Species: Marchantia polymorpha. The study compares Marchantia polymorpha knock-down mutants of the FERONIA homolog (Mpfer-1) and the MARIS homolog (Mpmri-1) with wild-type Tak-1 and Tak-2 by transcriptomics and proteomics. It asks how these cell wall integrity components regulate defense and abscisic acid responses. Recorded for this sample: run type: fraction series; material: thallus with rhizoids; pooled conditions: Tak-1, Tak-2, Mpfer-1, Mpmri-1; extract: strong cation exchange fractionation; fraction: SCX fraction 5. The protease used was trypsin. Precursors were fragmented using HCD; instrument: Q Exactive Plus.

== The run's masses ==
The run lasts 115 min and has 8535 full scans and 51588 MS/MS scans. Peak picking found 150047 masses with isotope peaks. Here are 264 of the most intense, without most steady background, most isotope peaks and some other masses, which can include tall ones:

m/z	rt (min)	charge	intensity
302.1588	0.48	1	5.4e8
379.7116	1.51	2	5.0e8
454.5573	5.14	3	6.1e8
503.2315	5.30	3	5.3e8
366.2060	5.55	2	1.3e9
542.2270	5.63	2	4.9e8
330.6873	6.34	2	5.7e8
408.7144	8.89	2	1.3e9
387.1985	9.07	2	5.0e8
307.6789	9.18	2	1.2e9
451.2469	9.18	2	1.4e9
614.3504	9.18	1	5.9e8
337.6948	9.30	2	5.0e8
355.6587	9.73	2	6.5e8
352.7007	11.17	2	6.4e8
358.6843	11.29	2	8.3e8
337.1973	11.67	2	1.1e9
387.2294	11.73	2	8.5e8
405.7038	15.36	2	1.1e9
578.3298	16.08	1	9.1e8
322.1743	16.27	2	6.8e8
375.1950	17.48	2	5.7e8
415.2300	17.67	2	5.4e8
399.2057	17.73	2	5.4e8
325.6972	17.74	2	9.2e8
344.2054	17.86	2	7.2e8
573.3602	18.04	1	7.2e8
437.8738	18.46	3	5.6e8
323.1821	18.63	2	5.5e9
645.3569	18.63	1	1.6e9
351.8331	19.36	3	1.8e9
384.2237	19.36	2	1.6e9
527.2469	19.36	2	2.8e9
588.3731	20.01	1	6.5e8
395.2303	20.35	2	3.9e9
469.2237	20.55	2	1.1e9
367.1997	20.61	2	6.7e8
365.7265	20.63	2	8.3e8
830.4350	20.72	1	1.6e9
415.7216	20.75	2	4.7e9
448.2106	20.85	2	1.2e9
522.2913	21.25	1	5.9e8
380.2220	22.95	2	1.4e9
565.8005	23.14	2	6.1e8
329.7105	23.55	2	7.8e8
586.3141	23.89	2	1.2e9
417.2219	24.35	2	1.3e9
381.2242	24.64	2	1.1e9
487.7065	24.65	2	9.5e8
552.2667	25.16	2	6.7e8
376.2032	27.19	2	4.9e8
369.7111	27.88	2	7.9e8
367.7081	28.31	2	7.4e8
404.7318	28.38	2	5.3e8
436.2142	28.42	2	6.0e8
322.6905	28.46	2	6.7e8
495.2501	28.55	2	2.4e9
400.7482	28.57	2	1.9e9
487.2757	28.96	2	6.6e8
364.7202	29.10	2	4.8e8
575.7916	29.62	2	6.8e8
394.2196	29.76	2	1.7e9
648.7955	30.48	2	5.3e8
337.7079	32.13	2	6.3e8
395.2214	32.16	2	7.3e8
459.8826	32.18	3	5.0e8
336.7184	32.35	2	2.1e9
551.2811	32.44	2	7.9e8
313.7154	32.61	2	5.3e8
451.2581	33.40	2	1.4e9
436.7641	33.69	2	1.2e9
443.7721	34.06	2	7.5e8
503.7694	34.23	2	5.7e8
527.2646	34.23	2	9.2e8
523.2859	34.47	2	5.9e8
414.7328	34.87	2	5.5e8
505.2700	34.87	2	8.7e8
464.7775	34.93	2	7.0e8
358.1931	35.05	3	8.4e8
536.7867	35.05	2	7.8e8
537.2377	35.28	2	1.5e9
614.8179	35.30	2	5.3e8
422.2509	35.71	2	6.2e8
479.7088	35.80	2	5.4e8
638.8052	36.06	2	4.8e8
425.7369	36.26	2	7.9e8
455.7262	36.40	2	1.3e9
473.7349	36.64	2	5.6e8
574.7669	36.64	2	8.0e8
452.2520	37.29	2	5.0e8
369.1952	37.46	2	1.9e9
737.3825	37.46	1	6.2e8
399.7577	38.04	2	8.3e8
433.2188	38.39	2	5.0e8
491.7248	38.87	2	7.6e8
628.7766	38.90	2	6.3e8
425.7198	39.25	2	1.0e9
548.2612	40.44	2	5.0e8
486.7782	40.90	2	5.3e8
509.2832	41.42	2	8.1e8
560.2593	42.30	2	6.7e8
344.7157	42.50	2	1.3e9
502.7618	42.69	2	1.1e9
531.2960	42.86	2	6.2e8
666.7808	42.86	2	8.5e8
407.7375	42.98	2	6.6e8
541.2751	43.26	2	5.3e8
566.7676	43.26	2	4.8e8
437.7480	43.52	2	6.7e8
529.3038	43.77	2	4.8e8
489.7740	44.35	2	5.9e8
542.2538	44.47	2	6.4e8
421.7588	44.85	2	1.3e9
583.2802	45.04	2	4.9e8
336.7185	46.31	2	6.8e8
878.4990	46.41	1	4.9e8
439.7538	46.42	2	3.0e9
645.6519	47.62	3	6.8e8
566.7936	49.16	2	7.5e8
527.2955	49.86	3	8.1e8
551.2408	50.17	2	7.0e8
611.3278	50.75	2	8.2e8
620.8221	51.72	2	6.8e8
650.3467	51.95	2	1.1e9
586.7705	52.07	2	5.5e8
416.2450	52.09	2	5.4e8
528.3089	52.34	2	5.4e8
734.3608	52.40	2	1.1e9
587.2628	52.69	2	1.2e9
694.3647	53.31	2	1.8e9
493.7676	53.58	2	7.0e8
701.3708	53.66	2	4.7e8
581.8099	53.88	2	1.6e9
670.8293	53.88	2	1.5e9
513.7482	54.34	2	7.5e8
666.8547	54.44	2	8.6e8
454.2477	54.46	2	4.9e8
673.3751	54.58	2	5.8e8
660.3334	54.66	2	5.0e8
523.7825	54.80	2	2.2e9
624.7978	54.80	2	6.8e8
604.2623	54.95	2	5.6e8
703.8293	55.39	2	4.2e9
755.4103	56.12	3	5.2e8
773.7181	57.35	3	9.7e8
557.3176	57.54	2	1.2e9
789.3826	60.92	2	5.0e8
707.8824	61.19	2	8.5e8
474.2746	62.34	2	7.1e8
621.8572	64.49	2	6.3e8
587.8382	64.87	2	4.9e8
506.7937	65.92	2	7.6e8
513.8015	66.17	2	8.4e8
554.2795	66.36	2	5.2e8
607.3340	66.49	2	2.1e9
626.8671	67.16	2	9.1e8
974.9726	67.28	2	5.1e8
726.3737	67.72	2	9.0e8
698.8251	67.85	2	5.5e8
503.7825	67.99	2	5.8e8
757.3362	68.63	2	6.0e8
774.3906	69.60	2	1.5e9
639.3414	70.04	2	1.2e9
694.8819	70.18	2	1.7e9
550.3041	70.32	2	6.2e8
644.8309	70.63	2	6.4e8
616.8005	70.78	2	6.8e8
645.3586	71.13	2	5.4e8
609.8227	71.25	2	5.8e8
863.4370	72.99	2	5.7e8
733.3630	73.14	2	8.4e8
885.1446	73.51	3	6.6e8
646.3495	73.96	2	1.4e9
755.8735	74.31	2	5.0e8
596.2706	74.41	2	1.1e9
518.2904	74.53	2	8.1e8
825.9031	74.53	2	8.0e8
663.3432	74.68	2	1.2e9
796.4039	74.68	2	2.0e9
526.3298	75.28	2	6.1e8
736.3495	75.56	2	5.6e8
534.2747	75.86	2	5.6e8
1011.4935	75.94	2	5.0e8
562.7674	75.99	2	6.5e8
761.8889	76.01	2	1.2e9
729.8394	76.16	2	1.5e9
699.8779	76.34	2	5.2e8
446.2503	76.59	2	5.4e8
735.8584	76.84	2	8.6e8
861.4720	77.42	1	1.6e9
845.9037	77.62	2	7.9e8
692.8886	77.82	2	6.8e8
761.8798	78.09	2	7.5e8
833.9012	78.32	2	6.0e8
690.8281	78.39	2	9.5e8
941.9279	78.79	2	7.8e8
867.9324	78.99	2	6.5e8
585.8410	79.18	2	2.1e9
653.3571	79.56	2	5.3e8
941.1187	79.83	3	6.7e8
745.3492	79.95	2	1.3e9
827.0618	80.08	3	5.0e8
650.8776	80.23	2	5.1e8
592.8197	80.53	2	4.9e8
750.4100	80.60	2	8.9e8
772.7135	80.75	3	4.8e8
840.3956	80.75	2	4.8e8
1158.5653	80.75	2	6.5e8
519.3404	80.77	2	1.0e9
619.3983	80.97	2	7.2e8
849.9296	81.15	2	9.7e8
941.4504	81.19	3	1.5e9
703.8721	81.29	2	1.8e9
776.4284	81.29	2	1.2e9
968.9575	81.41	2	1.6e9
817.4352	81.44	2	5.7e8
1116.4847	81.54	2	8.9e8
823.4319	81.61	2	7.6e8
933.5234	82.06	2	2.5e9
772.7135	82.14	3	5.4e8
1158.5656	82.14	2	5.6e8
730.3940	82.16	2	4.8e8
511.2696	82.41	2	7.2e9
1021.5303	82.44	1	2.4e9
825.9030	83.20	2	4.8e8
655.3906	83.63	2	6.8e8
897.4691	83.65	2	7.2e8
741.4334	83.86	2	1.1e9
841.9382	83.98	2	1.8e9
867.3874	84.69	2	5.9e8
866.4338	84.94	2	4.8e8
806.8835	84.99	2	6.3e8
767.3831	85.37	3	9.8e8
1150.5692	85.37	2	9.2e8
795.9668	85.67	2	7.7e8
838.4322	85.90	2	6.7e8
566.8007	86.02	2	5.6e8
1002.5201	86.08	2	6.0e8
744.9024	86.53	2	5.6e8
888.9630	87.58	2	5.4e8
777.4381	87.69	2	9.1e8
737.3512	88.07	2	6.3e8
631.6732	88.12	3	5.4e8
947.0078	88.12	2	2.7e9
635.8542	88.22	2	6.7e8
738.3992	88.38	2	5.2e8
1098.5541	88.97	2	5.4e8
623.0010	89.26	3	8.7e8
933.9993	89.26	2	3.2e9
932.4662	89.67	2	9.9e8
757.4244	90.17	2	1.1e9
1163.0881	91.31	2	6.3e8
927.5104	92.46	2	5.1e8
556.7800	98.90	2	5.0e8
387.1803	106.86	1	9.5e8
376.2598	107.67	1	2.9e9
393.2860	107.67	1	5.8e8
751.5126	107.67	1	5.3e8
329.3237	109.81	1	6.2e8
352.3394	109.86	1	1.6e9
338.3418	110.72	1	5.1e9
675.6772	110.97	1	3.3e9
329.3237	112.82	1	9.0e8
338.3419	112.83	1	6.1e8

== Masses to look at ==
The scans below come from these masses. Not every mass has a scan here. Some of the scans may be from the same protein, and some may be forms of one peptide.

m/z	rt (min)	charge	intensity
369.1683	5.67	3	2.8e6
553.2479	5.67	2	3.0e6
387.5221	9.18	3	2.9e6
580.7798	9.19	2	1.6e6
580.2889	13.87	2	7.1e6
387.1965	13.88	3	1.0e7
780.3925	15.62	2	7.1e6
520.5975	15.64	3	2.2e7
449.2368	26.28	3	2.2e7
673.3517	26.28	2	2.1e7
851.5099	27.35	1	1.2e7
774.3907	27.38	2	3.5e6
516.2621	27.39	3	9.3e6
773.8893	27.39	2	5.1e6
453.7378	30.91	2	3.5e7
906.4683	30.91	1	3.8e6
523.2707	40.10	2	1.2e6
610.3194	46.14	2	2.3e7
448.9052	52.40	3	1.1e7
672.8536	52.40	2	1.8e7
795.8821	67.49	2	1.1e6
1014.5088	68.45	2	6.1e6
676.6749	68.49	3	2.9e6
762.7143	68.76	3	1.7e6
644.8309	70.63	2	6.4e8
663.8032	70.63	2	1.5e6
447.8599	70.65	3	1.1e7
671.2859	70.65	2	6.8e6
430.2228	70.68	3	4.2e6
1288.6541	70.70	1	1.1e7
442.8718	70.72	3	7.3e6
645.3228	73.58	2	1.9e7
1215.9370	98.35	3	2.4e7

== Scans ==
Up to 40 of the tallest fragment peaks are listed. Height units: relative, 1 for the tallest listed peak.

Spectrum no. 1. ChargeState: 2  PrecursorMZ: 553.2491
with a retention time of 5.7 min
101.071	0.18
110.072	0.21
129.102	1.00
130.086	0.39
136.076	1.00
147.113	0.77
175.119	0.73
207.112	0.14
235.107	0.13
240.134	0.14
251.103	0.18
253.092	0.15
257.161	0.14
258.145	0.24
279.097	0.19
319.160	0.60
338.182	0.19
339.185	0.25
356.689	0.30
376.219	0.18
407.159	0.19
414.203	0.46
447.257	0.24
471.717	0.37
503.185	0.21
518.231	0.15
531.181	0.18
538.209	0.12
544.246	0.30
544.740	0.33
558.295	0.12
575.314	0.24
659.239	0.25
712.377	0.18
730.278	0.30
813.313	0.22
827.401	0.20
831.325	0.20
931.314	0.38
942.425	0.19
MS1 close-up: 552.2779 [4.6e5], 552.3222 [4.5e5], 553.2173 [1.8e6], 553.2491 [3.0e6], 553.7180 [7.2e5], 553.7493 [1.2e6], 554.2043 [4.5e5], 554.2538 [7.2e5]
Assigned peaks: 147.113 -> y1 +K, 376.219 -> y3 +TQ, 447.257 -> y4 +A, 575.314 -> y5 +Q, 712.377 -> y6 +H, 356.689 -> y6++, 827.401 -> y7 +D, 414.203 -> y7++, 942.425 -> y8 +D, 471.717 -> y8++, 279.097 -> b2 +YD, 531.181 -> b4 +DH, 659.239 -> b5 +Q, 730.278 -> b6 +A, 831.325 -> b7 +T, 129.102 -> y1-H2O, 130.086 -> y1-NH3, 257.161 -> y2-H2O, 258.145 -> y2-NH3, 813.313 -> b7-H2O, 407.159 -> b7-H2O++, 251.103 -> a2, 503.185 -> a4, 544.246 -> precursor-H2O++, 544.740 -> precursor-NH3++, 253.092 -> internal-DH, 101.071 -> imm. Q, 110.072 -> imm. H, 136.076 -> imm. Y
Best hit: YDDHQATQK (99%)
Source protein: TOG domain-containing protein (Mp_4g01070, A0AAF6B522)

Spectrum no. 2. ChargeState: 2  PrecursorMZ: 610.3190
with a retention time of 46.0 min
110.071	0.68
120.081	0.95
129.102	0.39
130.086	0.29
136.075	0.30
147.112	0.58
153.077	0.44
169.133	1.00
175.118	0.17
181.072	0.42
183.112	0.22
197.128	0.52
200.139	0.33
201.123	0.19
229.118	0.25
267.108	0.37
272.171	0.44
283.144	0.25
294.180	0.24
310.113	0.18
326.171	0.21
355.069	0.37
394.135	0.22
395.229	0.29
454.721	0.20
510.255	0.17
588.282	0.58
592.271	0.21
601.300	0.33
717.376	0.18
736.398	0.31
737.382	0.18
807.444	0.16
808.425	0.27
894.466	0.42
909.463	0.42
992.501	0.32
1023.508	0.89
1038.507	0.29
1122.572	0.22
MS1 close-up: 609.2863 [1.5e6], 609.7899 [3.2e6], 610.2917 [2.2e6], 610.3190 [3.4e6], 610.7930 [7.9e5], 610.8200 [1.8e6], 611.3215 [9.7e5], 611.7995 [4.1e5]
Assigned peaks: 175.118 -> y1 +R, 736.398 -> y6, 894.466 -> y8 +SA, 1023.508 -> y9 +E, 1122.572 -> y10 +V, 197.128 -> b2 +PV, 326.171 -> b3 +E, 169.133 -> a2, 136.075 -> imm. Y
Best hit: PVESASLYPTR (90%)
Source protein: Serine-threonine kinase receptor-associated protein (AXG93_868s1270, A0A176VK06)

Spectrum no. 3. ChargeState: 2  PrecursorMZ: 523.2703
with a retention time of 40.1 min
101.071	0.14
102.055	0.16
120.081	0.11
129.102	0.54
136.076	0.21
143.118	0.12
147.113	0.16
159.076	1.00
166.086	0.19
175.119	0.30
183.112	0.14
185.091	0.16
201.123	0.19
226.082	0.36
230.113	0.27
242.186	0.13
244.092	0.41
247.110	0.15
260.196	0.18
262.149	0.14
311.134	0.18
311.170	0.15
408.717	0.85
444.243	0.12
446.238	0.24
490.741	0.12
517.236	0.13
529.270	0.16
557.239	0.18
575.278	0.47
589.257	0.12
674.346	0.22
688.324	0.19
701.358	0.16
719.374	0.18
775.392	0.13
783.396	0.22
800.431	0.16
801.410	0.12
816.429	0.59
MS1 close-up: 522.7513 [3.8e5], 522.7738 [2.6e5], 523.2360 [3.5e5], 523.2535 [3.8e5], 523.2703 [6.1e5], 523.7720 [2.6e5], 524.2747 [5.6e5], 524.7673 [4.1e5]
Assigned peaks: 260.196 -> y2 +KL, 719.374 -> y6, 816.429 -> y7 +P, 408.717 -> y7++, 159.076 -> b2 +TG, 230.113 -> b3 +A, 242.186 -> y2-H2O, 701.358 -> y6-H2O, 557.239 -> internal-PMEAQ, 101.071 -> imm. Q, 102.055 -> imm. E
Best hit: TGAPMEAQKL (90%)
Source protein: TOG domain-containing protein (Mp_4g01070, A0AAF6B522)

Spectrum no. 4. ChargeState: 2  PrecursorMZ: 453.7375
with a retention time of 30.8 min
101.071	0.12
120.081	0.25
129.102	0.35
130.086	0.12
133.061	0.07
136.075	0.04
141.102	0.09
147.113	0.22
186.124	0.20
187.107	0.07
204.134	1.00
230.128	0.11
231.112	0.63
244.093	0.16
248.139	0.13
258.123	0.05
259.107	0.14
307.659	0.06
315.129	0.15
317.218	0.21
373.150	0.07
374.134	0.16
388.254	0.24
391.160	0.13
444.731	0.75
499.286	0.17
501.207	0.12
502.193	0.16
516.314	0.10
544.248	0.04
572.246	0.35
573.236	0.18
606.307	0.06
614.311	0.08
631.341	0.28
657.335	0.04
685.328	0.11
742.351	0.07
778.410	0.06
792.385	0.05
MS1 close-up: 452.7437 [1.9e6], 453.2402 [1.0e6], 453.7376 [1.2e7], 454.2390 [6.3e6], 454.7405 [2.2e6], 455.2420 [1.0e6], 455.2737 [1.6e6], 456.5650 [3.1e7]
Assigned peaks: 147.113 -> y1 +K, 204.134 -> y2 +G, 317.218 -> y3 +I, 388.254 -> y4 +A, 516.314 -> y5 +Q, 631.341 -> y6 +D, 778.410 -> y7 +F, 391.160 -> b3 +QFD, 129.102 -> y1-H2O, 130.086 -> y1-NH3, 186.124 -> y2-H2O, 187.107 -> y2-NH3, 499.286 -> y5-NH3, 614.311 -> y6-NH3, 307.659 -> y6-NH3++, 258.123 -> b2-H2O, 259.107 -> b2-NH3, 373.150 -> b3-H2O, 374.134 -> b3-NH3, 501.207 -> b4-H2O, 502.193 -> b4-NH3, 572.246 -> b5-H2O, 573.236 -> b5-NH3, 685.328 -> b6-H2O, 742.351 -> b7-H2O, 101.071 -> a1, 248.139 -> a2, 444.731 -> precursor-H2O++, 244.093 -> internal-DQ, 315.129 -> internal-DQA, 120.081 -> imm. F
Best hit: QFDQAIGK (99%)
Source protein: Uncharacterized protein (AXG93_1478s1080, A0A176VNK7)

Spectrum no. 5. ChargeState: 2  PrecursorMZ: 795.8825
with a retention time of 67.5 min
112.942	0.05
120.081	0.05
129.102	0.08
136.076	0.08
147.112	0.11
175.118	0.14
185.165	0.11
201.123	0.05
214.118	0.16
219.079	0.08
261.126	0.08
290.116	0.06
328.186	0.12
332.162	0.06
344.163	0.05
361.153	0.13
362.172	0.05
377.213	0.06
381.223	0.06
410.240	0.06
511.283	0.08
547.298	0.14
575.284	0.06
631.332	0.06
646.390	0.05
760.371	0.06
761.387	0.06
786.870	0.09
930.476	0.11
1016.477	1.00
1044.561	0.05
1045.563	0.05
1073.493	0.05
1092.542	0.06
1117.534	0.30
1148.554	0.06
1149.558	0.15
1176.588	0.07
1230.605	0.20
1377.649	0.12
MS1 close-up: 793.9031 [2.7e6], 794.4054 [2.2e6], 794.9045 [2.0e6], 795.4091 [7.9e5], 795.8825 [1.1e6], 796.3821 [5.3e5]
Assigned peaks: 175.118 -> y1 +R, 547.298 -> y4 +WSV, 1016.477 -> y8, 1117.534 -> y9 +T, 1230.605 -> y10 +L, 1377.649 -> y11 +M[+15.9949], 760.371 -> y13++ +AA, 214.118 -> b3 +AAA, 361.153 -> b4 +M[+15.9949], 575.284 -> b6 +LT, 410.240 -> b5-CH4SO, 511.283 -> b6-CH4SO, 786.870 -> precursor-H2O++, 219.079 -> internal-AM[+15.9949], 261.126 -> internal-M[+15.9949]L, 290.116 -> internal-AAM[+15.9949], 332.162 -> internal-AM[+15.9949]L, 344.163 -> internal-M[+15.9949]LT-H2O, 362.172 -> internal-M[+15.9949]LT
Best hit: AAAM[+15.9949]LTPEQDWSVR (99%)
Source protein: TOG domain-containing protein (Mp_4g01070, A0AAF6B522)
Likely also present: IVDLGSDQDGVITTR, charge 2, m/z 794.91; its peaks: 328.186 -> b3, 377.213 -> y3, 646.390 -> y6, 1148.554 -> y11

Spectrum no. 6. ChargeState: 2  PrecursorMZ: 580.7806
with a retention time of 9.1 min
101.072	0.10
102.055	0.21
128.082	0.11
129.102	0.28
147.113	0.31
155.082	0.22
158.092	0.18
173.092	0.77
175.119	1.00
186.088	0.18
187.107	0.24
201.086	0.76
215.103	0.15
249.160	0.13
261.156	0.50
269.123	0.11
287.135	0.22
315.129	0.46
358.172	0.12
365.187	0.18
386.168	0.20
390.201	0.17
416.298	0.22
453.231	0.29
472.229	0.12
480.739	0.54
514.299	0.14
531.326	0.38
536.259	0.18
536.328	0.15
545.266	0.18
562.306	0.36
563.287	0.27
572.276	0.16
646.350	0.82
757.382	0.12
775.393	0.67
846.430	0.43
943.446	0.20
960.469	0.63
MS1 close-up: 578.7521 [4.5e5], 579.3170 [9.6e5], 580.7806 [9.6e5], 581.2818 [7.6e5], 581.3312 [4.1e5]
Assigned peaks: 175.119 -> y1 +R, 416.298 -> y3 +LK, 531.326 -> y4 +D, 646.350 -> y5 +N[+0.9840], 775.393 -> y6 +E, 846.430 -> y7 +A, 960.469 -> y8 +N, 480.739 -> y8++, 545.266 -> y9++ +E, 201.086 -> b2 +AE, 315.129 -> b3 +N, 386.168 -> b4 +A, 158.092 -> y1-NH3, 514.299 -> y4-NH3, 757.382 -> y6-H2O, 943.446 -> y8-NH3, 472.229 -> y8-NH3++, 536.259 -> y9-H2O++, 173.092 -> a2, 287.135 -> a3, 358.172 -> a4, 186.088 -> internal-NA, 102.055 -> imm. E
Best hit: AENAEN[+0.9840]DLKR (99%)
Source protein: Uncharacterized protein (AXG93_1478s1080, A0A176VNK7)

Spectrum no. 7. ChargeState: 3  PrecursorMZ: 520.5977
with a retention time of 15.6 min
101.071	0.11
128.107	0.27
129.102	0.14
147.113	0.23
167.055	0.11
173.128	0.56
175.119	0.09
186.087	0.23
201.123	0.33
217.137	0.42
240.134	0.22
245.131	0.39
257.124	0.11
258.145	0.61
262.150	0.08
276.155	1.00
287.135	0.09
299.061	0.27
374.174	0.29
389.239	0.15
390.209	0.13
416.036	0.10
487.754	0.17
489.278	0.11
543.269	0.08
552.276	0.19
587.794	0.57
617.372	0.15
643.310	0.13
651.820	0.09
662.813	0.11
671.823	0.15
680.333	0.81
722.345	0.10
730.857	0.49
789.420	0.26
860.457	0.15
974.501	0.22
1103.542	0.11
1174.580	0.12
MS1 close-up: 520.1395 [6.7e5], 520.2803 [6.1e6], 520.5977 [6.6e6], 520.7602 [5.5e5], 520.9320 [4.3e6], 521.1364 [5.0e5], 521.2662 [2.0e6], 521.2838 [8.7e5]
Assigned peaks: 175.119 -> y1 +R, 262.150 -> y2 +S, 390.209 -> y3 +Q, 489.278 -> y4 +V, 617.372 -> y5 +K, 789.420 -> y7 +GD, 860.457 -> y8 +A, 974.501 -> y9 +N, 487.754 -> y9++, 1103.542 -> y10 +E, 552.276 -> y10++, 1174.580 -> y11 +A, 587.794 -> y11++, 651.820 -> y12++ +Q, 680.333 -> y13++ +G, 730.857 -> y14++ +T, 201.123 -> b2 +VT, 258.145 -> b3 +G, 543.269 -> y10-H2O++, 643.310 -> y12-NH3++, 671.823 -> y13-NH3++, 722.345 -> y14-NH3++, 240.134 -> b3-H2O, 173.128 -> a2, 186.087 -> internal-GQ, 257.124 -> internal-GQA, 287.135 -> internal-TGQ, 101.071 -> imm. Q
Best hit: VTGQAENAGDKVQSR (99%)
Source protein: Uncharacterized protein (AXG93_1478s1080, A0A176VNK7)

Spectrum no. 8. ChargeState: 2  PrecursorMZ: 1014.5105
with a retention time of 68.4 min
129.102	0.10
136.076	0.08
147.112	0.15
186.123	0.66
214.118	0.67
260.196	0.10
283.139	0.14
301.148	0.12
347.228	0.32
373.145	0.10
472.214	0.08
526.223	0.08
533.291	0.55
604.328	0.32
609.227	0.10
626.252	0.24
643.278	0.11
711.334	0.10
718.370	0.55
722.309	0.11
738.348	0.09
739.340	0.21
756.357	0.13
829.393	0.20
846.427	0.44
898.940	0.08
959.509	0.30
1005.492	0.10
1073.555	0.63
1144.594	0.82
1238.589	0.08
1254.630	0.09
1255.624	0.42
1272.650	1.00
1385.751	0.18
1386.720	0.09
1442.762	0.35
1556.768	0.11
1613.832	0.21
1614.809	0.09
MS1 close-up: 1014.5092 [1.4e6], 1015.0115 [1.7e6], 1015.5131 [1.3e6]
Assigned peaks: 147.112 -> y1 +K, 260.196 -> y2 +L, 347.228 -> y3 +S, 533.291 -> y5 +GE, 604.328 -> y6 +A, 718.370 -> y7 +N, 846.427 -> y8 +Q, 959.509 -> y9 +L, 1073.555 -> y10 +N, 1144.594 -> y11 +A, 1272.650 -> y12 +Q, 1442.762 -> y14 +GI, 1613.832 -> y16 +GN, 214.118 -> b2 +NV, 301.148 -> b3 +S, 472.214 -> b5 +NG, 643.278 -> b7 +NG, 756.357 -> b8 +I, 129.102 -> y1-H2O, 1254.630 -> y12-H2O, 1255.624 -> y12-NH3, 898.940 -> y18-H2O++, 283.139 -> b3-H2O, 626.252 -> b7-NH3, 738.348 -> b8-H2O, 739.340 -> b8-NH3, 186.123 -> a2, 1005.492 -> precursor-H2O++, 373.145 -> internal-SNGN
Best hit: NVSNGNGIQANLQNAGESLK (99%)
Source protein: Uncharacterized protein (AXG93_1478s1080, A0A176VNK7)

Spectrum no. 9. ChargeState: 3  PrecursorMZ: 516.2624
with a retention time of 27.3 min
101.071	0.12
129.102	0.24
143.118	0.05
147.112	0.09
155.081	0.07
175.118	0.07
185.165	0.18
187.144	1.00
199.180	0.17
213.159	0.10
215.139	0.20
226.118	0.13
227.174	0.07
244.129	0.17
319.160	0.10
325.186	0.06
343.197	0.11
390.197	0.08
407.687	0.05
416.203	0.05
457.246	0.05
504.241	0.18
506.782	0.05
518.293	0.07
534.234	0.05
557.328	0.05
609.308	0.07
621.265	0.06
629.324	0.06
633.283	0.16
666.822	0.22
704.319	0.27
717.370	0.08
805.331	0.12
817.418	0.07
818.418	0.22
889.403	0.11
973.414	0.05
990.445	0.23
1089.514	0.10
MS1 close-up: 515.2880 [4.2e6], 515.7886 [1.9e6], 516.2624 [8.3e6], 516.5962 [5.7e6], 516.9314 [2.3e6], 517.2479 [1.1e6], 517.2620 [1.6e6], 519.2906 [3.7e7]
Assigned peaks: 147.112 -> y1 +K, 319.160 -> y3 +GD, 390.197 -> y4 +A, 504.241 -> y5 +N, 633.283 -> y6 +E, 704.319 -> y7 +A, 889.403 -> y9 +GQ, 990.445 -> y10 +T, 1089.514 -> y11 +V, 609.308 -> y12++ +K, 666.822 -> y13++ +D, 215.139 -> b2 +TL, 557.328 -> b5 +DKV, 129.102 -> y1-H2O, 244.129 -> y2-H2O, 407.687 -> y8-H2O++, 973.414 -> y10-NH3, 187.144 -> a2, 343.197 -> internal-DKV, 101.071 -> imm. Q
Best hit: TLDKVTGQAENAGDK (99%)
Source protein: Uncharacterized protein (AXG93_1478s1080, A0A176VNK7)

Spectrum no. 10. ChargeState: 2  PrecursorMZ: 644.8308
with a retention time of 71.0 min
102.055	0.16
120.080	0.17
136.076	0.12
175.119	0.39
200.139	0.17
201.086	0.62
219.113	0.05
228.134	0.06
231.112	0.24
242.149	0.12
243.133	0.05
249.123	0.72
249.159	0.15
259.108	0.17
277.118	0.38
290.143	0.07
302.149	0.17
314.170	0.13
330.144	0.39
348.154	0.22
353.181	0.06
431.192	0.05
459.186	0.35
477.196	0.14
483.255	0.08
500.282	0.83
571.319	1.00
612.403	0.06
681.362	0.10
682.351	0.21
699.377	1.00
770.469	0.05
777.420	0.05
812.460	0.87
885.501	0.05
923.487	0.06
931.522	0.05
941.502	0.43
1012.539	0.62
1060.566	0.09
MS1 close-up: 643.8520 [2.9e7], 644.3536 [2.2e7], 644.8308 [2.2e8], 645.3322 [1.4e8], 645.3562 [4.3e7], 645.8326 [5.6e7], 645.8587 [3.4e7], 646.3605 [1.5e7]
Assigned peaks: 175.119 -> y1 +R, 290.143 -> y2 +D, 500.282 -> y4 +PI, 571.319 -> y5 +A, 699.377 -> y6 +Q, 812.460 -> y7 +L, 941.502 -> y8 +E, 1012.539 -> y9 +A, 277.118 -> b2 +EF, 348.154 -> b3 +A, 477.196 -> b4 +E, 483.255 -> y4-NH3, 681.362 -> y6-H2O, 682.351 -> y6-NH3, 923.487 -> y8-H2O, 259.108 -> b2-H2O, 330.144 -> b3-H2O, 459.186 -> b4-H2O, 102.055 -> a1, 249.123 -> a2, 201.086 -> internal-AE, 219.113 -> internal-FA, 242.149 -> internal-LQ, 243.133 -> internal-EL, 314.170 -> internal-AEL, 120.080 -> imm. F
Best hit: EFAELQAPIDR (99%)
Source protein: Amine oxidase domain-containing protein (AXG93_1988s1270, A0A176VX22)

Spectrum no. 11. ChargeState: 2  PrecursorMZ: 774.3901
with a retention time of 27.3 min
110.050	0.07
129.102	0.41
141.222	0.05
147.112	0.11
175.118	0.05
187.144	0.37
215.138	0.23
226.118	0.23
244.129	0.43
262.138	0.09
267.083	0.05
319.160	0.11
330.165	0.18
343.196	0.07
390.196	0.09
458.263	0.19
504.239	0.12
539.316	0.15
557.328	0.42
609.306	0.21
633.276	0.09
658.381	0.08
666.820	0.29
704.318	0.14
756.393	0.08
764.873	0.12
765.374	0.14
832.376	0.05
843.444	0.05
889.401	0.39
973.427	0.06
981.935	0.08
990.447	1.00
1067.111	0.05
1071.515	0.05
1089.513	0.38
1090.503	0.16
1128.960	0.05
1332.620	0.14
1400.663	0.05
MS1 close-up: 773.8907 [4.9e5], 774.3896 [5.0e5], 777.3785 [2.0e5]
Assigned peaks: 147.112 -> y1 +K, 262.138 -> y2 +D, 319.160 -> y3 +G, 390.196 -> y4 +A, 504.239 -> y5 +N, 633.276 -> y6 +E, 704.318 -> y7 +A, 832.376 -> y8 +Q, 889.401 -> y9 +G, 990.447 -> y10 +T, 1089.513 -> y11 +V, 609.306 -> y12++ +K, 1332.620 -> y13 +D, 666.820 -> y13++, 215.138 -> b2 +TL, 330.165 -> b3 +D, 458.263 -> b4 +K, 557.328 -> b5 +V, 658.381 -> b6 +T, 843.444 -> b8 +GQ, 1400.663 -> b14, 129.102 -> y1-H2O, 244.129 -> y2-H2O, 973.427 -> y10-NH3, 1071.515 -> y11-H2O, 539.316 -> b5-H2O, 187.144 -> a2, 764.873 -> precursor-H2O++, 765.374 -> precursor-NH3++, 343.196 -> internal-DKV
Best hit: TLDKVTGQAENAGDK as its M+1 isotope (99%)
Source protein: Uncharacterized protein (AXG93_1478s1080, A0A176VNK7)

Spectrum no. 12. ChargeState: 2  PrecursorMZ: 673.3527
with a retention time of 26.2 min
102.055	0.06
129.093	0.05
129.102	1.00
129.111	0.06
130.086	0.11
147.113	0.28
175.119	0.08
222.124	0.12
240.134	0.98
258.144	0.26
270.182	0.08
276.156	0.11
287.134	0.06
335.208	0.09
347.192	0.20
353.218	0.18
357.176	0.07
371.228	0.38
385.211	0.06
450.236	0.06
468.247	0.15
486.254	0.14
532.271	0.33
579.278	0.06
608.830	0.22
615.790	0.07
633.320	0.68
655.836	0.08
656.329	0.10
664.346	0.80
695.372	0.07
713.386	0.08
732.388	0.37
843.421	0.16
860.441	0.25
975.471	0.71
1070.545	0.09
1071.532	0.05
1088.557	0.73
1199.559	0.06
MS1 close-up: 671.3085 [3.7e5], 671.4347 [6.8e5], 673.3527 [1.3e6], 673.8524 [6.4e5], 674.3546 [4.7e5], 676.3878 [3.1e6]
Assigned peaks: 147.113 -> y1 +K, 276.156 -> y2 +E, 347.192 -> y3 +A, 532.271 -> y5 +GQ, 633.320 -> y6 +T, 732.388 -> y7 +V, 860.441 -> y8 +Q, 975.471 -> y9 +D, 1088.557 -> y10 +L, 608.830 -> y11++ +K, 258.144 -> b2 +EK, 371.228 -> b3 +L, 486.254 -> b4 +D, 713.386 -> b6 +QV, 1070.545 -> b10, 129.102 -> y1-H2O, 130.086 -> y1-NH3, 843.421 -> y8-NH3, 1071.532 -> y10-NH3, 240.134 -> b2-H2O, 353.218 -> b3-H2O, 468.247 -> b4-H2O, 695.372 -> b6-H2O, 102.055 -> a1, 664.346 -> precursor-H2O++, 287.134 -> internal-TGQ, 357.176 -> internal-LDQ
Best hit: EKLDQVTGQAEK (99%)
Source protein: Uncharacterized protein (AXG93_1478s1080, A0A176VNK7)

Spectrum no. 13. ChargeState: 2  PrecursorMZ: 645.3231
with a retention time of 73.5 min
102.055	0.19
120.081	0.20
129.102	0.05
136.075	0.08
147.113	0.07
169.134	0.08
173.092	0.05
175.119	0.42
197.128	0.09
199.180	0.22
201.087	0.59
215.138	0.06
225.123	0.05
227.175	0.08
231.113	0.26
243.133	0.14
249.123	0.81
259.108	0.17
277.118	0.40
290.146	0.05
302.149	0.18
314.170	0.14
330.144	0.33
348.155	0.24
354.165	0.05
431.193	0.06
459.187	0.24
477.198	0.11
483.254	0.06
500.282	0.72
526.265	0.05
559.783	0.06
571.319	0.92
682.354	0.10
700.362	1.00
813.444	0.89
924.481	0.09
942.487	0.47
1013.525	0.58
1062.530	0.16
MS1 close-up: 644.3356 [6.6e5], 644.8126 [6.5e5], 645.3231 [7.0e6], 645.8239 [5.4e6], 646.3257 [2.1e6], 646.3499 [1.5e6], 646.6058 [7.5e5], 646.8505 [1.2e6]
Relative to scan 10, the neutral mass is about 0.98 Da heavier. Shared peaks include scan 10's b2, b3, b4, y1, y2, y4 and y5. Moved by the same mass: scan 10's y6 to 700.362, y7 to 813.444, y8 to 942.487, y9 to 1013.525.
Assigned peaks: 175.119 -> y1 +R, 290.146 -> y2 +D, 500.282 -> y4 +PI, 571.319 -> y5 +A, 700.362 -> y6 +Q[+0.9840], 813.444 -> y7 +L, 942.487 -> y8 +E, 1013.525 -> y9 +A, 277.118 -> b2 +EF, 348.155 -> b3 +A, 477.198 -> b4 +E, 483.254 -> y4-NH3, 682.354 -> y6-H2O, 924.481 -> y8-H2O, 259.108 -> b2-H2O, 330.144 -> b3-H2O, 459.187 -> b4-H2O, 102.055 -> a1, 249.123 -> a2, 173.092 -> internal-AE-CO, 201.087 -> internal-AE, 215.138 -> internal-EL-CO, 225.123 -> internal-EL-H2O, 243.133 -> internal-EL, 314.170 -> internal-AEL, 120.081 -> imm. F
Best hit: EFAELQ[+0.9840]APIDR (99%)
Source protein: Amine oxidase domain-containing protein (AXG93_1988s1270, A0A176VX22)

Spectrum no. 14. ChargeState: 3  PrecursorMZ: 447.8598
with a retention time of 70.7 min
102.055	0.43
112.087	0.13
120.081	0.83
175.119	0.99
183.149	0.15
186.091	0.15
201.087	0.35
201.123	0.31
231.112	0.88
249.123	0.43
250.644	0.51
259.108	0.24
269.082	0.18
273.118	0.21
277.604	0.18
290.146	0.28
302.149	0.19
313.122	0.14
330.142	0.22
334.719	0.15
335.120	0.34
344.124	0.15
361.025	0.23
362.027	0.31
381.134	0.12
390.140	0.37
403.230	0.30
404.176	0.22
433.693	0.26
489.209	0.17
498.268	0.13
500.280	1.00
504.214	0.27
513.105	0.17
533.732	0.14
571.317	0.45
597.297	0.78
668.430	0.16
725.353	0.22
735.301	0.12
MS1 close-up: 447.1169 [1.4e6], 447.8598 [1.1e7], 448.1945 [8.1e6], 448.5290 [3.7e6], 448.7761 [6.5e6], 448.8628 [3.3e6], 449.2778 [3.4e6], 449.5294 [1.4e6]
Relative to scan 10, this peptide measures about 52.91 Da heavier. Shared peaks include that scan's y1, y2, y4 and y5.
Assigned peaks: 175.119 -> y1 +R, 290.146 -> y2 +D, 403.230 -> y3 +I, 500.280 -> y4 +P, 250.644 -> y4++, 571.317 -> y5 +A, 273.118 -> y2-NH3, 259.108 -> b2-H2O, 330.142 -> b3-H2O, 102.055 -> a1, 249.123 -> a2, 112.087 -> imm. R-NH3, 120.081 -> imm. F
Best hit: EFAELQAPIDR and an iron(III) ion in place of three protons (+52.911 Da), position not fixed by the fragments (90%)
Source protein: Amine oxidase domain-containing protein (AXG93_1988s1270, A0A176VX22)

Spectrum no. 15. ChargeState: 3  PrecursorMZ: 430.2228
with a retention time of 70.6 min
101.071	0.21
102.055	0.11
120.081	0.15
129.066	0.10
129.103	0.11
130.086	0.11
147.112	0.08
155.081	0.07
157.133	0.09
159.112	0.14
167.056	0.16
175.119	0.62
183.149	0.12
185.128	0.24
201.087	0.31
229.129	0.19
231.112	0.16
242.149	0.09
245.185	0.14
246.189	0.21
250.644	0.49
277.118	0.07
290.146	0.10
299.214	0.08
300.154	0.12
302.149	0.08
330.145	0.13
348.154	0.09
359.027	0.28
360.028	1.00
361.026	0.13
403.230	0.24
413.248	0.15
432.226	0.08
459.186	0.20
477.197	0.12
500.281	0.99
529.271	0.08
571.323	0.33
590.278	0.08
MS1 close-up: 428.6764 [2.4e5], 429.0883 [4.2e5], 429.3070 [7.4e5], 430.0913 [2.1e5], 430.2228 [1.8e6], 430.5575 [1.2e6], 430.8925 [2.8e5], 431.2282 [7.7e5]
Same neutral mass as scan 10, in a different charge state and at about the same time. The peaks in common include scan 10's b2, b3, b4, y1, y2, y4 and y5.
Assigned peaks: 175.119 -> y1 +R, 290.146 -> y2 +D, 403.230 -> y3 +I, 500.281 -> y4 +P, 250.644 -> y4++, 571.323 -> y5 +A, 277.118 -> b2 +EF, 348.154 -> b3 +A, 477.197 -> b4 +E, 590.278 -> b5 +L, 330.145 -> b3-H2O, 459.186 -> b4-H2O, 102.055 -> a1, 201.087 -> internal-AE, 242.149 -> internal-LQ, 101.071 -> imm. Q, 120.081 -> imm. F
Best hit: EFAELQAPIDR (99%)
Source protein: Amine oxidase domain-containing protein (AXG93_1988s1270, A0A176VX22)

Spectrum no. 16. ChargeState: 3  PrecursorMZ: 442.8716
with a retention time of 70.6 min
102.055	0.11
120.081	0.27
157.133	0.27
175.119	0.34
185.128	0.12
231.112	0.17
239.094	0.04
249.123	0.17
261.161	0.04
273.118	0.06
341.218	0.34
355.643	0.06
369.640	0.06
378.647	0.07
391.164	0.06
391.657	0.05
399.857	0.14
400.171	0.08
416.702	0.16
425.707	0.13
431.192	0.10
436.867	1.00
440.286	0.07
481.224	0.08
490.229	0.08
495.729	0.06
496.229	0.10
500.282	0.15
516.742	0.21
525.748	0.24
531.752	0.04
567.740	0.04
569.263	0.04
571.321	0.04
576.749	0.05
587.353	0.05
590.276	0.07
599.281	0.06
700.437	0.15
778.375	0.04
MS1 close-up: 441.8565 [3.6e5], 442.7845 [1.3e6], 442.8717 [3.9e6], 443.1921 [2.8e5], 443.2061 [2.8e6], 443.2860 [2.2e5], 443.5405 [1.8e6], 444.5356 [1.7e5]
Compared with scan 10, this peptide measures about 37.95 Da heavier. Recurring here: scan 10's y1, y4 and y5.
Assigned peaks: 175.119 -> y1 +R, 500.282 -> y4 +PID, 571.321 -> y5 +A, 490.229 -> y8++ +E[+37.9469]LQ, 525.748 -> y9++ +A, 599.281 -> y10++ +F, 399.857 -> y10+++, 273.118 -> y2-NH3, 481.224 -> y8-H2O++, 516.742 -> y9-H2O++, 590.276 -> y10-H2O++, 102.055 -> a1, 249.123 -> a2, 436.867 -> precursor-H2O+++, 120.081 -> imm. F
Best hit: EFAELQAPIDR with a calcium ion in place of two protons (+37.947 Da) (unlocalised) (90%)
Source protein: Amine oxidase domain-containing protein (AXG93_1988s1270, A0A176VX22)

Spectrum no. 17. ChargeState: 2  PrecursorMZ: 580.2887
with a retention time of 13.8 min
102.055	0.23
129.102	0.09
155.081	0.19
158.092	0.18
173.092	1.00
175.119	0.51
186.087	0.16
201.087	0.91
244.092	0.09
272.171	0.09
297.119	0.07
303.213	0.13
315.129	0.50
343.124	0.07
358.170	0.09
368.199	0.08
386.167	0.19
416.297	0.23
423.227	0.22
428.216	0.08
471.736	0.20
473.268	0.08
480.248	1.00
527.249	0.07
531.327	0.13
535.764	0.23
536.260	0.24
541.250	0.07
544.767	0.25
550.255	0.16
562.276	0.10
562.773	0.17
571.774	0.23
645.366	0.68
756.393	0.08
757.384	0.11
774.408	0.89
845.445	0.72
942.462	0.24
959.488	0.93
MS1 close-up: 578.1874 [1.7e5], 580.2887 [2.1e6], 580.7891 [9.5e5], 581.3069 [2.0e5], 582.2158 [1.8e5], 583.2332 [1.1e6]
Compared with scan 6, the neutral mass is about 0.98 Da lighter. Shared peaks include that scan's b2, b3, b4, y1, y3 and y4. Moved by the same mass, divided by the ion's charge: that scan's y5 to 645.366, y6 to 774.408, y7 to 845.445, y8 to 959.488, y8++ to 480.248.
Assigned peaks: 175.119 -> y1 +R, 303.213 -> y2 +K, 416.297 -> y3 +L, 531.327 -> y4 +D, 645.366 -> y5 +N, 774.408 -> y6 +E, 845.445 -> y7 +A, 423.227 -> y7++, 959.488 -> y8 +N, 480.248 -> y8++, 544.767 -> y9++ +E, 201.087 -> b2 +AE, 315.129 -> b3 +N, 386.167 -> b4 +A, 158.092 -> y1-NH3, 756.393 -> y6-H2O, 757.384 -> y6-NH3, 942.462 -> y8-NH3, 471.736 -> y8-NH3++, 535.764 -> y9-H2O++, 536.260 -> y9-NH3++, 297.119 -> b3-H2O, 173.092 -> a2, 358.170 -> a4, 571.774 -> precursor-NH3++, 186.087 -> internal-NA, 244.092 -> internal-EN, 102.055 -> imm. E
Best hit: AENAENDLKR (99%)
Source protein: Uncharacterized protein (AXG93_1478s1080, A0A176VNK7)

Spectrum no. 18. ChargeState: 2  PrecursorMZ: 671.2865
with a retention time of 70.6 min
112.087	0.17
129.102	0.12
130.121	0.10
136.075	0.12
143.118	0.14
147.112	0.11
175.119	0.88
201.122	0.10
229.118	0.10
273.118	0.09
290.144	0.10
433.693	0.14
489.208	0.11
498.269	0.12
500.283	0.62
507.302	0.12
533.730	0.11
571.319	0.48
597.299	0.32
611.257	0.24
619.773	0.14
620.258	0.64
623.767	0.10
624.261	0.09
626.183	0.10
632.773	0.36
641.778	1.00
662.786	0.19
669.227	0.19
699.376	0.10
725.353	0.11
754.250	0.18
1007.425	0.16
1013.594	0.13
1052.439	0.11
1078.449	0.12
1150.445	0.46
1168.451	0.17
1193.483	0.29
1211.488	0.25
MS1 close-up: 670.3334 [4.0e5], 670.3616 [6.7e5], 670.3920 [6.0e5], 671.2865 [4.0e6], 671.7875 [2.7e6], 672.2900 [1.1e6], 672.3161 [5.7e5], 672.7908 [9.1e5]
Same neutral mass as scan 14, in a different charge state and at about the same time. Shared peaks include scan 14's y1, y2, y4 and y5.
Assigned peaks: 175.119 -> y1 +R, 290.144 -> y2 +D, 500.283 -> y4 +PI, 571.319 -> y5 +A, 699.376 -> y6 +Q, 273.118 -> y2-NH3, 112.087 -> imm. R-NH3
Best hit: EFAELQAPIDR with an iron(III) ion in place of three protons (+52.911 Da); the site is not settled (90%)
Source protein: Amine oxidase domain-containing protein (AXG93_1988s1270, A0A176VX22)

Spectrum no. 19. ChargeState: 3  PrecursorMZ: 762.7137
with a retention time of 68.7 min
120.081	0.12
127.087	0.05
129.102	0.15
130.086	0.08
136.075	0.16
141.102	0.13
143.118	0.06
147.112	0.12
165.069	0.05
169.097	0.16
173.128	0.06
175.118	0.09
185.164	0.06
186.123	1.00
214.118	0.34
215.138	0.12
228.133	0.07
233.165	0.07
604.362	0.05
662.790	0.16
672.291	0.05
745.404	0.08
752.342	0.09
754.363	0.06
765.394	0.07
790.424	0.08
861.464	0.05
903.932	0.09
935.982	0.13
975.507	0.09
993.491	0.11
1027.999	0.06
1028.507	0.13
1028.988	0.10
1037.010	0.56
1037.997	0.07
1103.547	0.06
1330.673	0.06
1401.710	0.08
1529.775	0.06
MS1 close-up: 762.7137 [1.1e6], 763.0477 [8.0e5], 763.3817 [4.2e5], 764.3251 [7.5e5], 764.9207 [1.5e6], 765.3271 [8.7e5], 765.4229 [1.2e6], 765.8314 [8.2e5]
Assigned peaks: 147.112 -> y1 +K, 604.362 -> y5, 790.424 -> y7 +GE, 861.464 -> y8 +A, 975.507 -> y9 +N, 1103.547 -> y10 +Q, 1330.673 -> y12 +NL, 1401.710 -> y13 +A, 1529.775 -> y14 +Q, 765.394 -> y14++, 935.982 -> y18++, 993.491 -> y19++ +N[+0.9840], 1037.010 -> y20++ +S, 214.118 -> b2 +NV, 129.102 -> y1-H2O, 130.086 -> y1-NH3, 1027.999 -> y20-H2O++, 1028.507 -> y20-NH3++, 186.123 -> a2, 228.133 -> internal-NL
Best hit: NVSN[+0.9840]GNGIQANLQNAGESLKEK (85%) / another sequence or form (15%)
Source protein: Uncharacterized protein (AXG93_1478s1080, A0A176VNK7)

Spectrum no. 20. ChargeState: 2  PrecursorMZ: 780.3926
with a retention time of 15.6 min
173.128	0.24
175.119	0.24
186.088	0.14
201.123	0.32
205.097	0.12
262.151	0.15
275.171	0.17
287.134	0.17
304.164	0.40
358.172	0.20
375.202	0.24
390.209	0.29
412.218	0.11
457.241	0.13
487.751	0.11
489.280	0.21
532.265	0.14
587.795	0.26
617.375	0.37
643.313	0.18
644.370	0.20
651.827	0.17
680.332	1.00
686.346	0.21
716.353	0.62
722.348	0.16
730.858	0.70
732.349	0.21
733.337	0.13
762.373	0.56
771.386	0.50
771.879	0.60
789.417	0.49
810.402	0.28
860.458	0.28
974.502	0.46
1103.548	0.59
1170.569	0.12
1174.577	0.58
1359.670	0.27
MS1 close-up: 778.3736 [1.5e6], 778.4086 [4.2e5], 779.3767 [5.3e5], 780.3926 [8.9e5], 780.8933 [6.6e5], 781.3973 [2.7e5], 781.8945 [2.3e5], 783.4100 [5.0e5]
The same neutral mass as scan 7, in a different charge state and at about the same time. Recurring here: that scan's y9, y9++, y10, y11, y11++, y12++, y13++ and y14++.
Assigned peaks: 175.119 -> y1 +R, 262.151 -> y2 +S, 390.209 -> y3 +Q, 489.280 -> y4 +V, 617.375 -> y5 +K, 789.417 -> y7 +GD, 860.458 -> y8 +A, 974.502 -> y9 +N, 487.751 -> y9++, 1103.548 -> y10 +E, 1174.577 -> y11 +A, 587.795 -> y11++, 651.827 -> y12++ +Q, 1359.670 -> y13 +G, 680.332 -> y13++, 730.858 -> y14++ +T, 201.123 -> b2 +VT, 457.241 -> b5 +GQA, 1170.569 -> b12, 643.313 -> y12-NH3++, 722.348 -> y14-NH3++, 173.128 -> a2, 771.386 -> precursor-H2O++, 771.879 -> precursor-NH3++, 186.088 -> internal-GQ, 287.134 -> internal-TGQ, 358.172 -> internal-TGQA
Best hit: VTGQAENAGDKVQSR (99%)
Source protein: Uncharacterized protein (AXG93_1478s1080, A0A176VNK7)

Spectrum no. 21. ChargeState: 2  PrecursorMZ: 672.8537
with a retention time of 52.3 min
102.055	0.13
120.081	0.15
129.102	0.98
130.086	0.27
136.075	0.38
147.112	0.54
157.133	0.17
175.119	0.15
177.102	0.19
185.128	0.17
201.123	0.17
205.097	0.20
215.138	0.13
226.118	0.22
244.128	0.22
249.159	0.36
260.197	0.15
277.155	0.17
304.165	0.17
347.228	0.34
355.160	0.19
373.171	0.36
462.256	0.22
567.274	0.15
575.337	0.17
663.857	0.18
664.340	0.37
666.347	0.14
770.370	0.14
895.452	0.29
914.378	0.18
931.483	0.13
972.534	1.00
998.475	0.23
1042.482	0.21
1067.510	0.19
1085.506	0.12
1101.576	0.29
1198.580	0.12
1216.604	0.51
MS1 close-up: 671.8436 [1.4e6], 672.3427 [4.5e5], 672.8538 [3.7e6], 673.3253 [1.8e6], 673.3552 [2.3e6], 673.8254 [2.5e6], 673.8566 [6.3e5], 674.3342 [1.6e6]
Assigned peaks: 147.112 -> y1 +K, 260.197 -> y2 +L, 347.228 -> y3 +S, 462.256 -> y4 +D, 575.337 -> y5 +I, 972.534 -> y9, 1101.576 -> y10 +E, 1216.604 -> y11 +D, 244.128 -> b2 +KD, 373.171 -> b3 +E, 770.370 -> b7, 998.475 -> b9 +ID, 1085.506 -> b10 +S, 1198.580 -> b11 +L, 129.102 -> y1-H2O, 130.086 -> y1-NH3, 226.118 -> b2-H2O, 355.160 -> b3-H2O, 664.340 -> precursor-NH3++, 201.123 -> internal-SL, 102.055 -> imm. E
Best hit: KDEPSNVIDSLK (99%)
Source protein: Uncharacterized protein (AXG93_1478s1080, A0A176VNK7)

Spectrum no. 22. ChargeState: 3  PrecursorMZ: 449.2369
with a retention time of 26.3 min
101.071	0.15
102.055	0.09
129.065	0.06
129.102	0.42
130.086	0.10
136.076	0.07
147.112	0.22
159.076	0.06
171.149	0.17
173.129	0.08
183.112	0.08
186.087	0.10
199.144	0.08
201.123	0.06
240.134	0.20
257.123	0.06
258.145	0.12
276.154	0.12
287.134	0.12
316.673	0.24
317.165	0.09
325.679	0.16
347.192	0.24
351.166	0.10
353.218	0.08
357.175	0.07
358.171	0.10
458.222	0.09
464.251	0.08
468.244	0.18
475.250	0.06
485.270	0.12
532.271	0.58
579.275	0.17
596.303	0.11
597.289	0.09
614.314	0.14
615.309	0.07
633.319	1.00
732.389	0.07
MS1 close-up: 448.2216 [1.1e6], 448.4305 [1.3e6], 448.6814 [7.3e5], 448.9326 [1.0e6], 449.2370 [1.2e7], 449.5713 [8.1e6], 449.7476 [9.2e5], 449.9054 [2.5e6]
The same neutral mass as scan 12, in a different charge state and at about the same time. Recurring here: that scan's b2, y1, y2, y3, y5, y6 and y7.
Assigned peaks: 147.112 -> y1 +K, 276.154 -> y2 +E, 347.192 -> y3 +A, 475.250 -> y4 +Q, 532.271 -> y5 +G, 633.319 -> y6 +T, 317.165 -> y6++, 732.389 -> y7 +V, 258.145 -> b2 +EK, 614.314 -> b5 +LDQ, 129.102 -> y1-H2O, 130.086 -> y1-NH3, 458.222 -> y4-NH3, 615.309 -> y6-H2O, 240.134 -> b2-H2O, 353.218 -> b3-H2O, 468.244 -> b4-H2O, 596.303 -> b5-H2O, 597.289 -> b5-NH3, 102.055 -> a1, 159.076 -> internal-TG, 173.129 -> internal-VT-CO, 183.112 -> internal-VT-H2O, 186.087 -> internal-GQ, 201.123 -> internal-VT, 257.123 -> internal-GQA, 287.134 -> internal-TGQ, 357.175 -> internal-LDQ, 358.171 -> internal-TGQA, 485.270 -> internal-KLDQ, 101.071 -> imm. Q
Best hit: EKLDQVTGQAEK (99%)
Source protein: Uncharacterized protein (AXG93_1478s1080, A0A176VNK7)

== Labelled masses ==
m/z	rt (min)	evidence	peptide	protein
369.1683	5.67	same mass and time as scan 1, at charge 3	YDDHQATQK	TOG domain-containing protein (A0AAF6B522)
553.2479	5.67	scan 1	YDDHQATQK	TOG domain-containing protein (A0AAF6B522)
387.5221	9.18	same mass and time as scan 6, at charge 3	AENAEN[+0.9840]DLKR	Uncharacterized protein (A0A176VNK7)
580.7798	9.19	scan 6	AENAEN[+0.9840]DLKR	Uncharacterized protein (A0A176VNK7)
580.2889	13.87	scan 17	AENAENDLKR	Uncharacterized protein (A0A176VNK7)
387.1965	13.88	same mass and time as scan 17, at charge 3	AENAENDLKR	Uncharacterized protein (A0A176VNK7)
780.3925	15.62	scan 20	VTGQAENAGDKVQSR	Uncharacterized protein (A0A176VNK7)
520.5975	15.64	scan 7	VTGQAENAGDKVQSR	Uncharacterized protein (A0A176VNK7)
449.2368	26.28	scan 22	EKLDQVTGQAEK	Uncharacterized protein (A0A176VNK7)
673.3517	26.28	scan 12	EKLDQVTGQAEK	Uncharacterized protein (A0A176VNK7)
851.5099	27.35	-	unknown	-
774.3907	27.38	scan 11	TLDKVTGQAENAGDK as its M+1 isotope	Uncharacterized protein (A0A176VNK7)
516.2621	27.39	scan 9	TLDKVTGQAENAGDK	Uncharacterized protein (A0A176VNK7)
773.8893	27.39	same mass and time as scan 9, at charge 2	TLDKVTGQAENAGDK	Uncharacterized protein (A0A176VNK7)
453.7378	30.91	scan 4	QFDQAIGK	Uncharacterized protein (A0A176VNK7)
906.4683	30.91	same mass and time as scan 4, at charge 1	QFDQAIGK	Uncharacterized protein (A0A176VNK7)
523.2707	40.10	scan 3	TGAPMEAQKL	TOG domain-containing protein (A0AAF6B522)
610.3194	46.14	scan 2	PVESASLYPTR	Serine-threonine kinase receptor-associated protein (A0A176VK06)
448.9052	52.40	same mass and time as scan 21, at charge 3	KDEPSNVIDSLK	Uncharacterized protein (A0A176VNK7)
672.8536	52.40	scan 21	KDEPSNVIDSLK	Uncharacterized protein (A0A176VNK7)
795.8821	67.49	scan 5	AAAM[+15.9949]LTPEQDWSVR	TOG domain-containing protein (A0AAF6B522)
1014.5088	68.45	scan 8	NVSNGNGIQANLQNAGESLK	Uncharacterized protein (A0A176VNK7)
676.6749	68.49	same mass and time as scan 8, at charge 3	NVSNGNGIQANLQNAGESLK	Uncharacterized protein (A0A176VNK7)
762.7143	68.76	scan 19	NVSN[+0.9840]GNGIQANLQNAGESLKEK	Uncharacterized protein (A0A176VNK7)
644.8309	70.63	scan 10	EFAELQAPIDR	Amine oxidase domain-containing protein (A0A176VX22)
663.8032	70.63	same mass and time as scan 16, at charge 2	EFAELQAPIDR and a calcium ion in place of two protons (+37.947 Da), position not fixed by the fragments	Amine oxidase domain-containing protein (A0A176VX22)
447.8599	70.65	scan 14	EFAELQAPIDR + an iron(III) ion in place of three protons (+52.911 Da) (site open)	Amine oxidase domain-containing protein (A0A176VX22)
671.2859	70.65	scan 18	EFAELQAPIDR, carrying an iron(III) ion in place of three protons (+52.911 Da) at an undetermined site	Amine oxidase domain-containing protein (A0A176VX22)
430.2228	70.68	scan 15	EFAELQAPIDR	Amine oxidase domain-containing protein (A0A176VX22)
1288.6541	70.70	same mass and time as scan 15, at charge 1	EFAELQAPIDR	Amine oxidase domain-containing protein (A0A176VX22)
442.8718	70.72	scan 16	EFAELQAPIDR with a calcium ion in place of two protons (+37.947 Da) (unlocalised)	Amine oxidase domain-containing protein (A0A176VX22)
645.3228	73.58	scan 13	EFAELQ[+0.9840]APIDR	Amine oxidase domain-containing protein (A0A176VX22)
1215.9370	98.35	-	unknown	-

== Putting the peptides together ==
- Scans 1, 3 and 5: 3 peptides of TOG domain-containing protein (Mp_4g01070, A0AAF6B522). These scans cover residues 304-317, 1309-1317 and 1555-1564 of its 1564 residues.
- Scans 4, 6, 7, 8, 9, 11, 12, 17, 19, 20, 21 and 22: 8 peptides of Uncharacterized protein (AXG93_1478s1080, A0A176VNK7). These scans cover residues 62-73, 105-146, 176-194 and 223-230 of its 241 residues.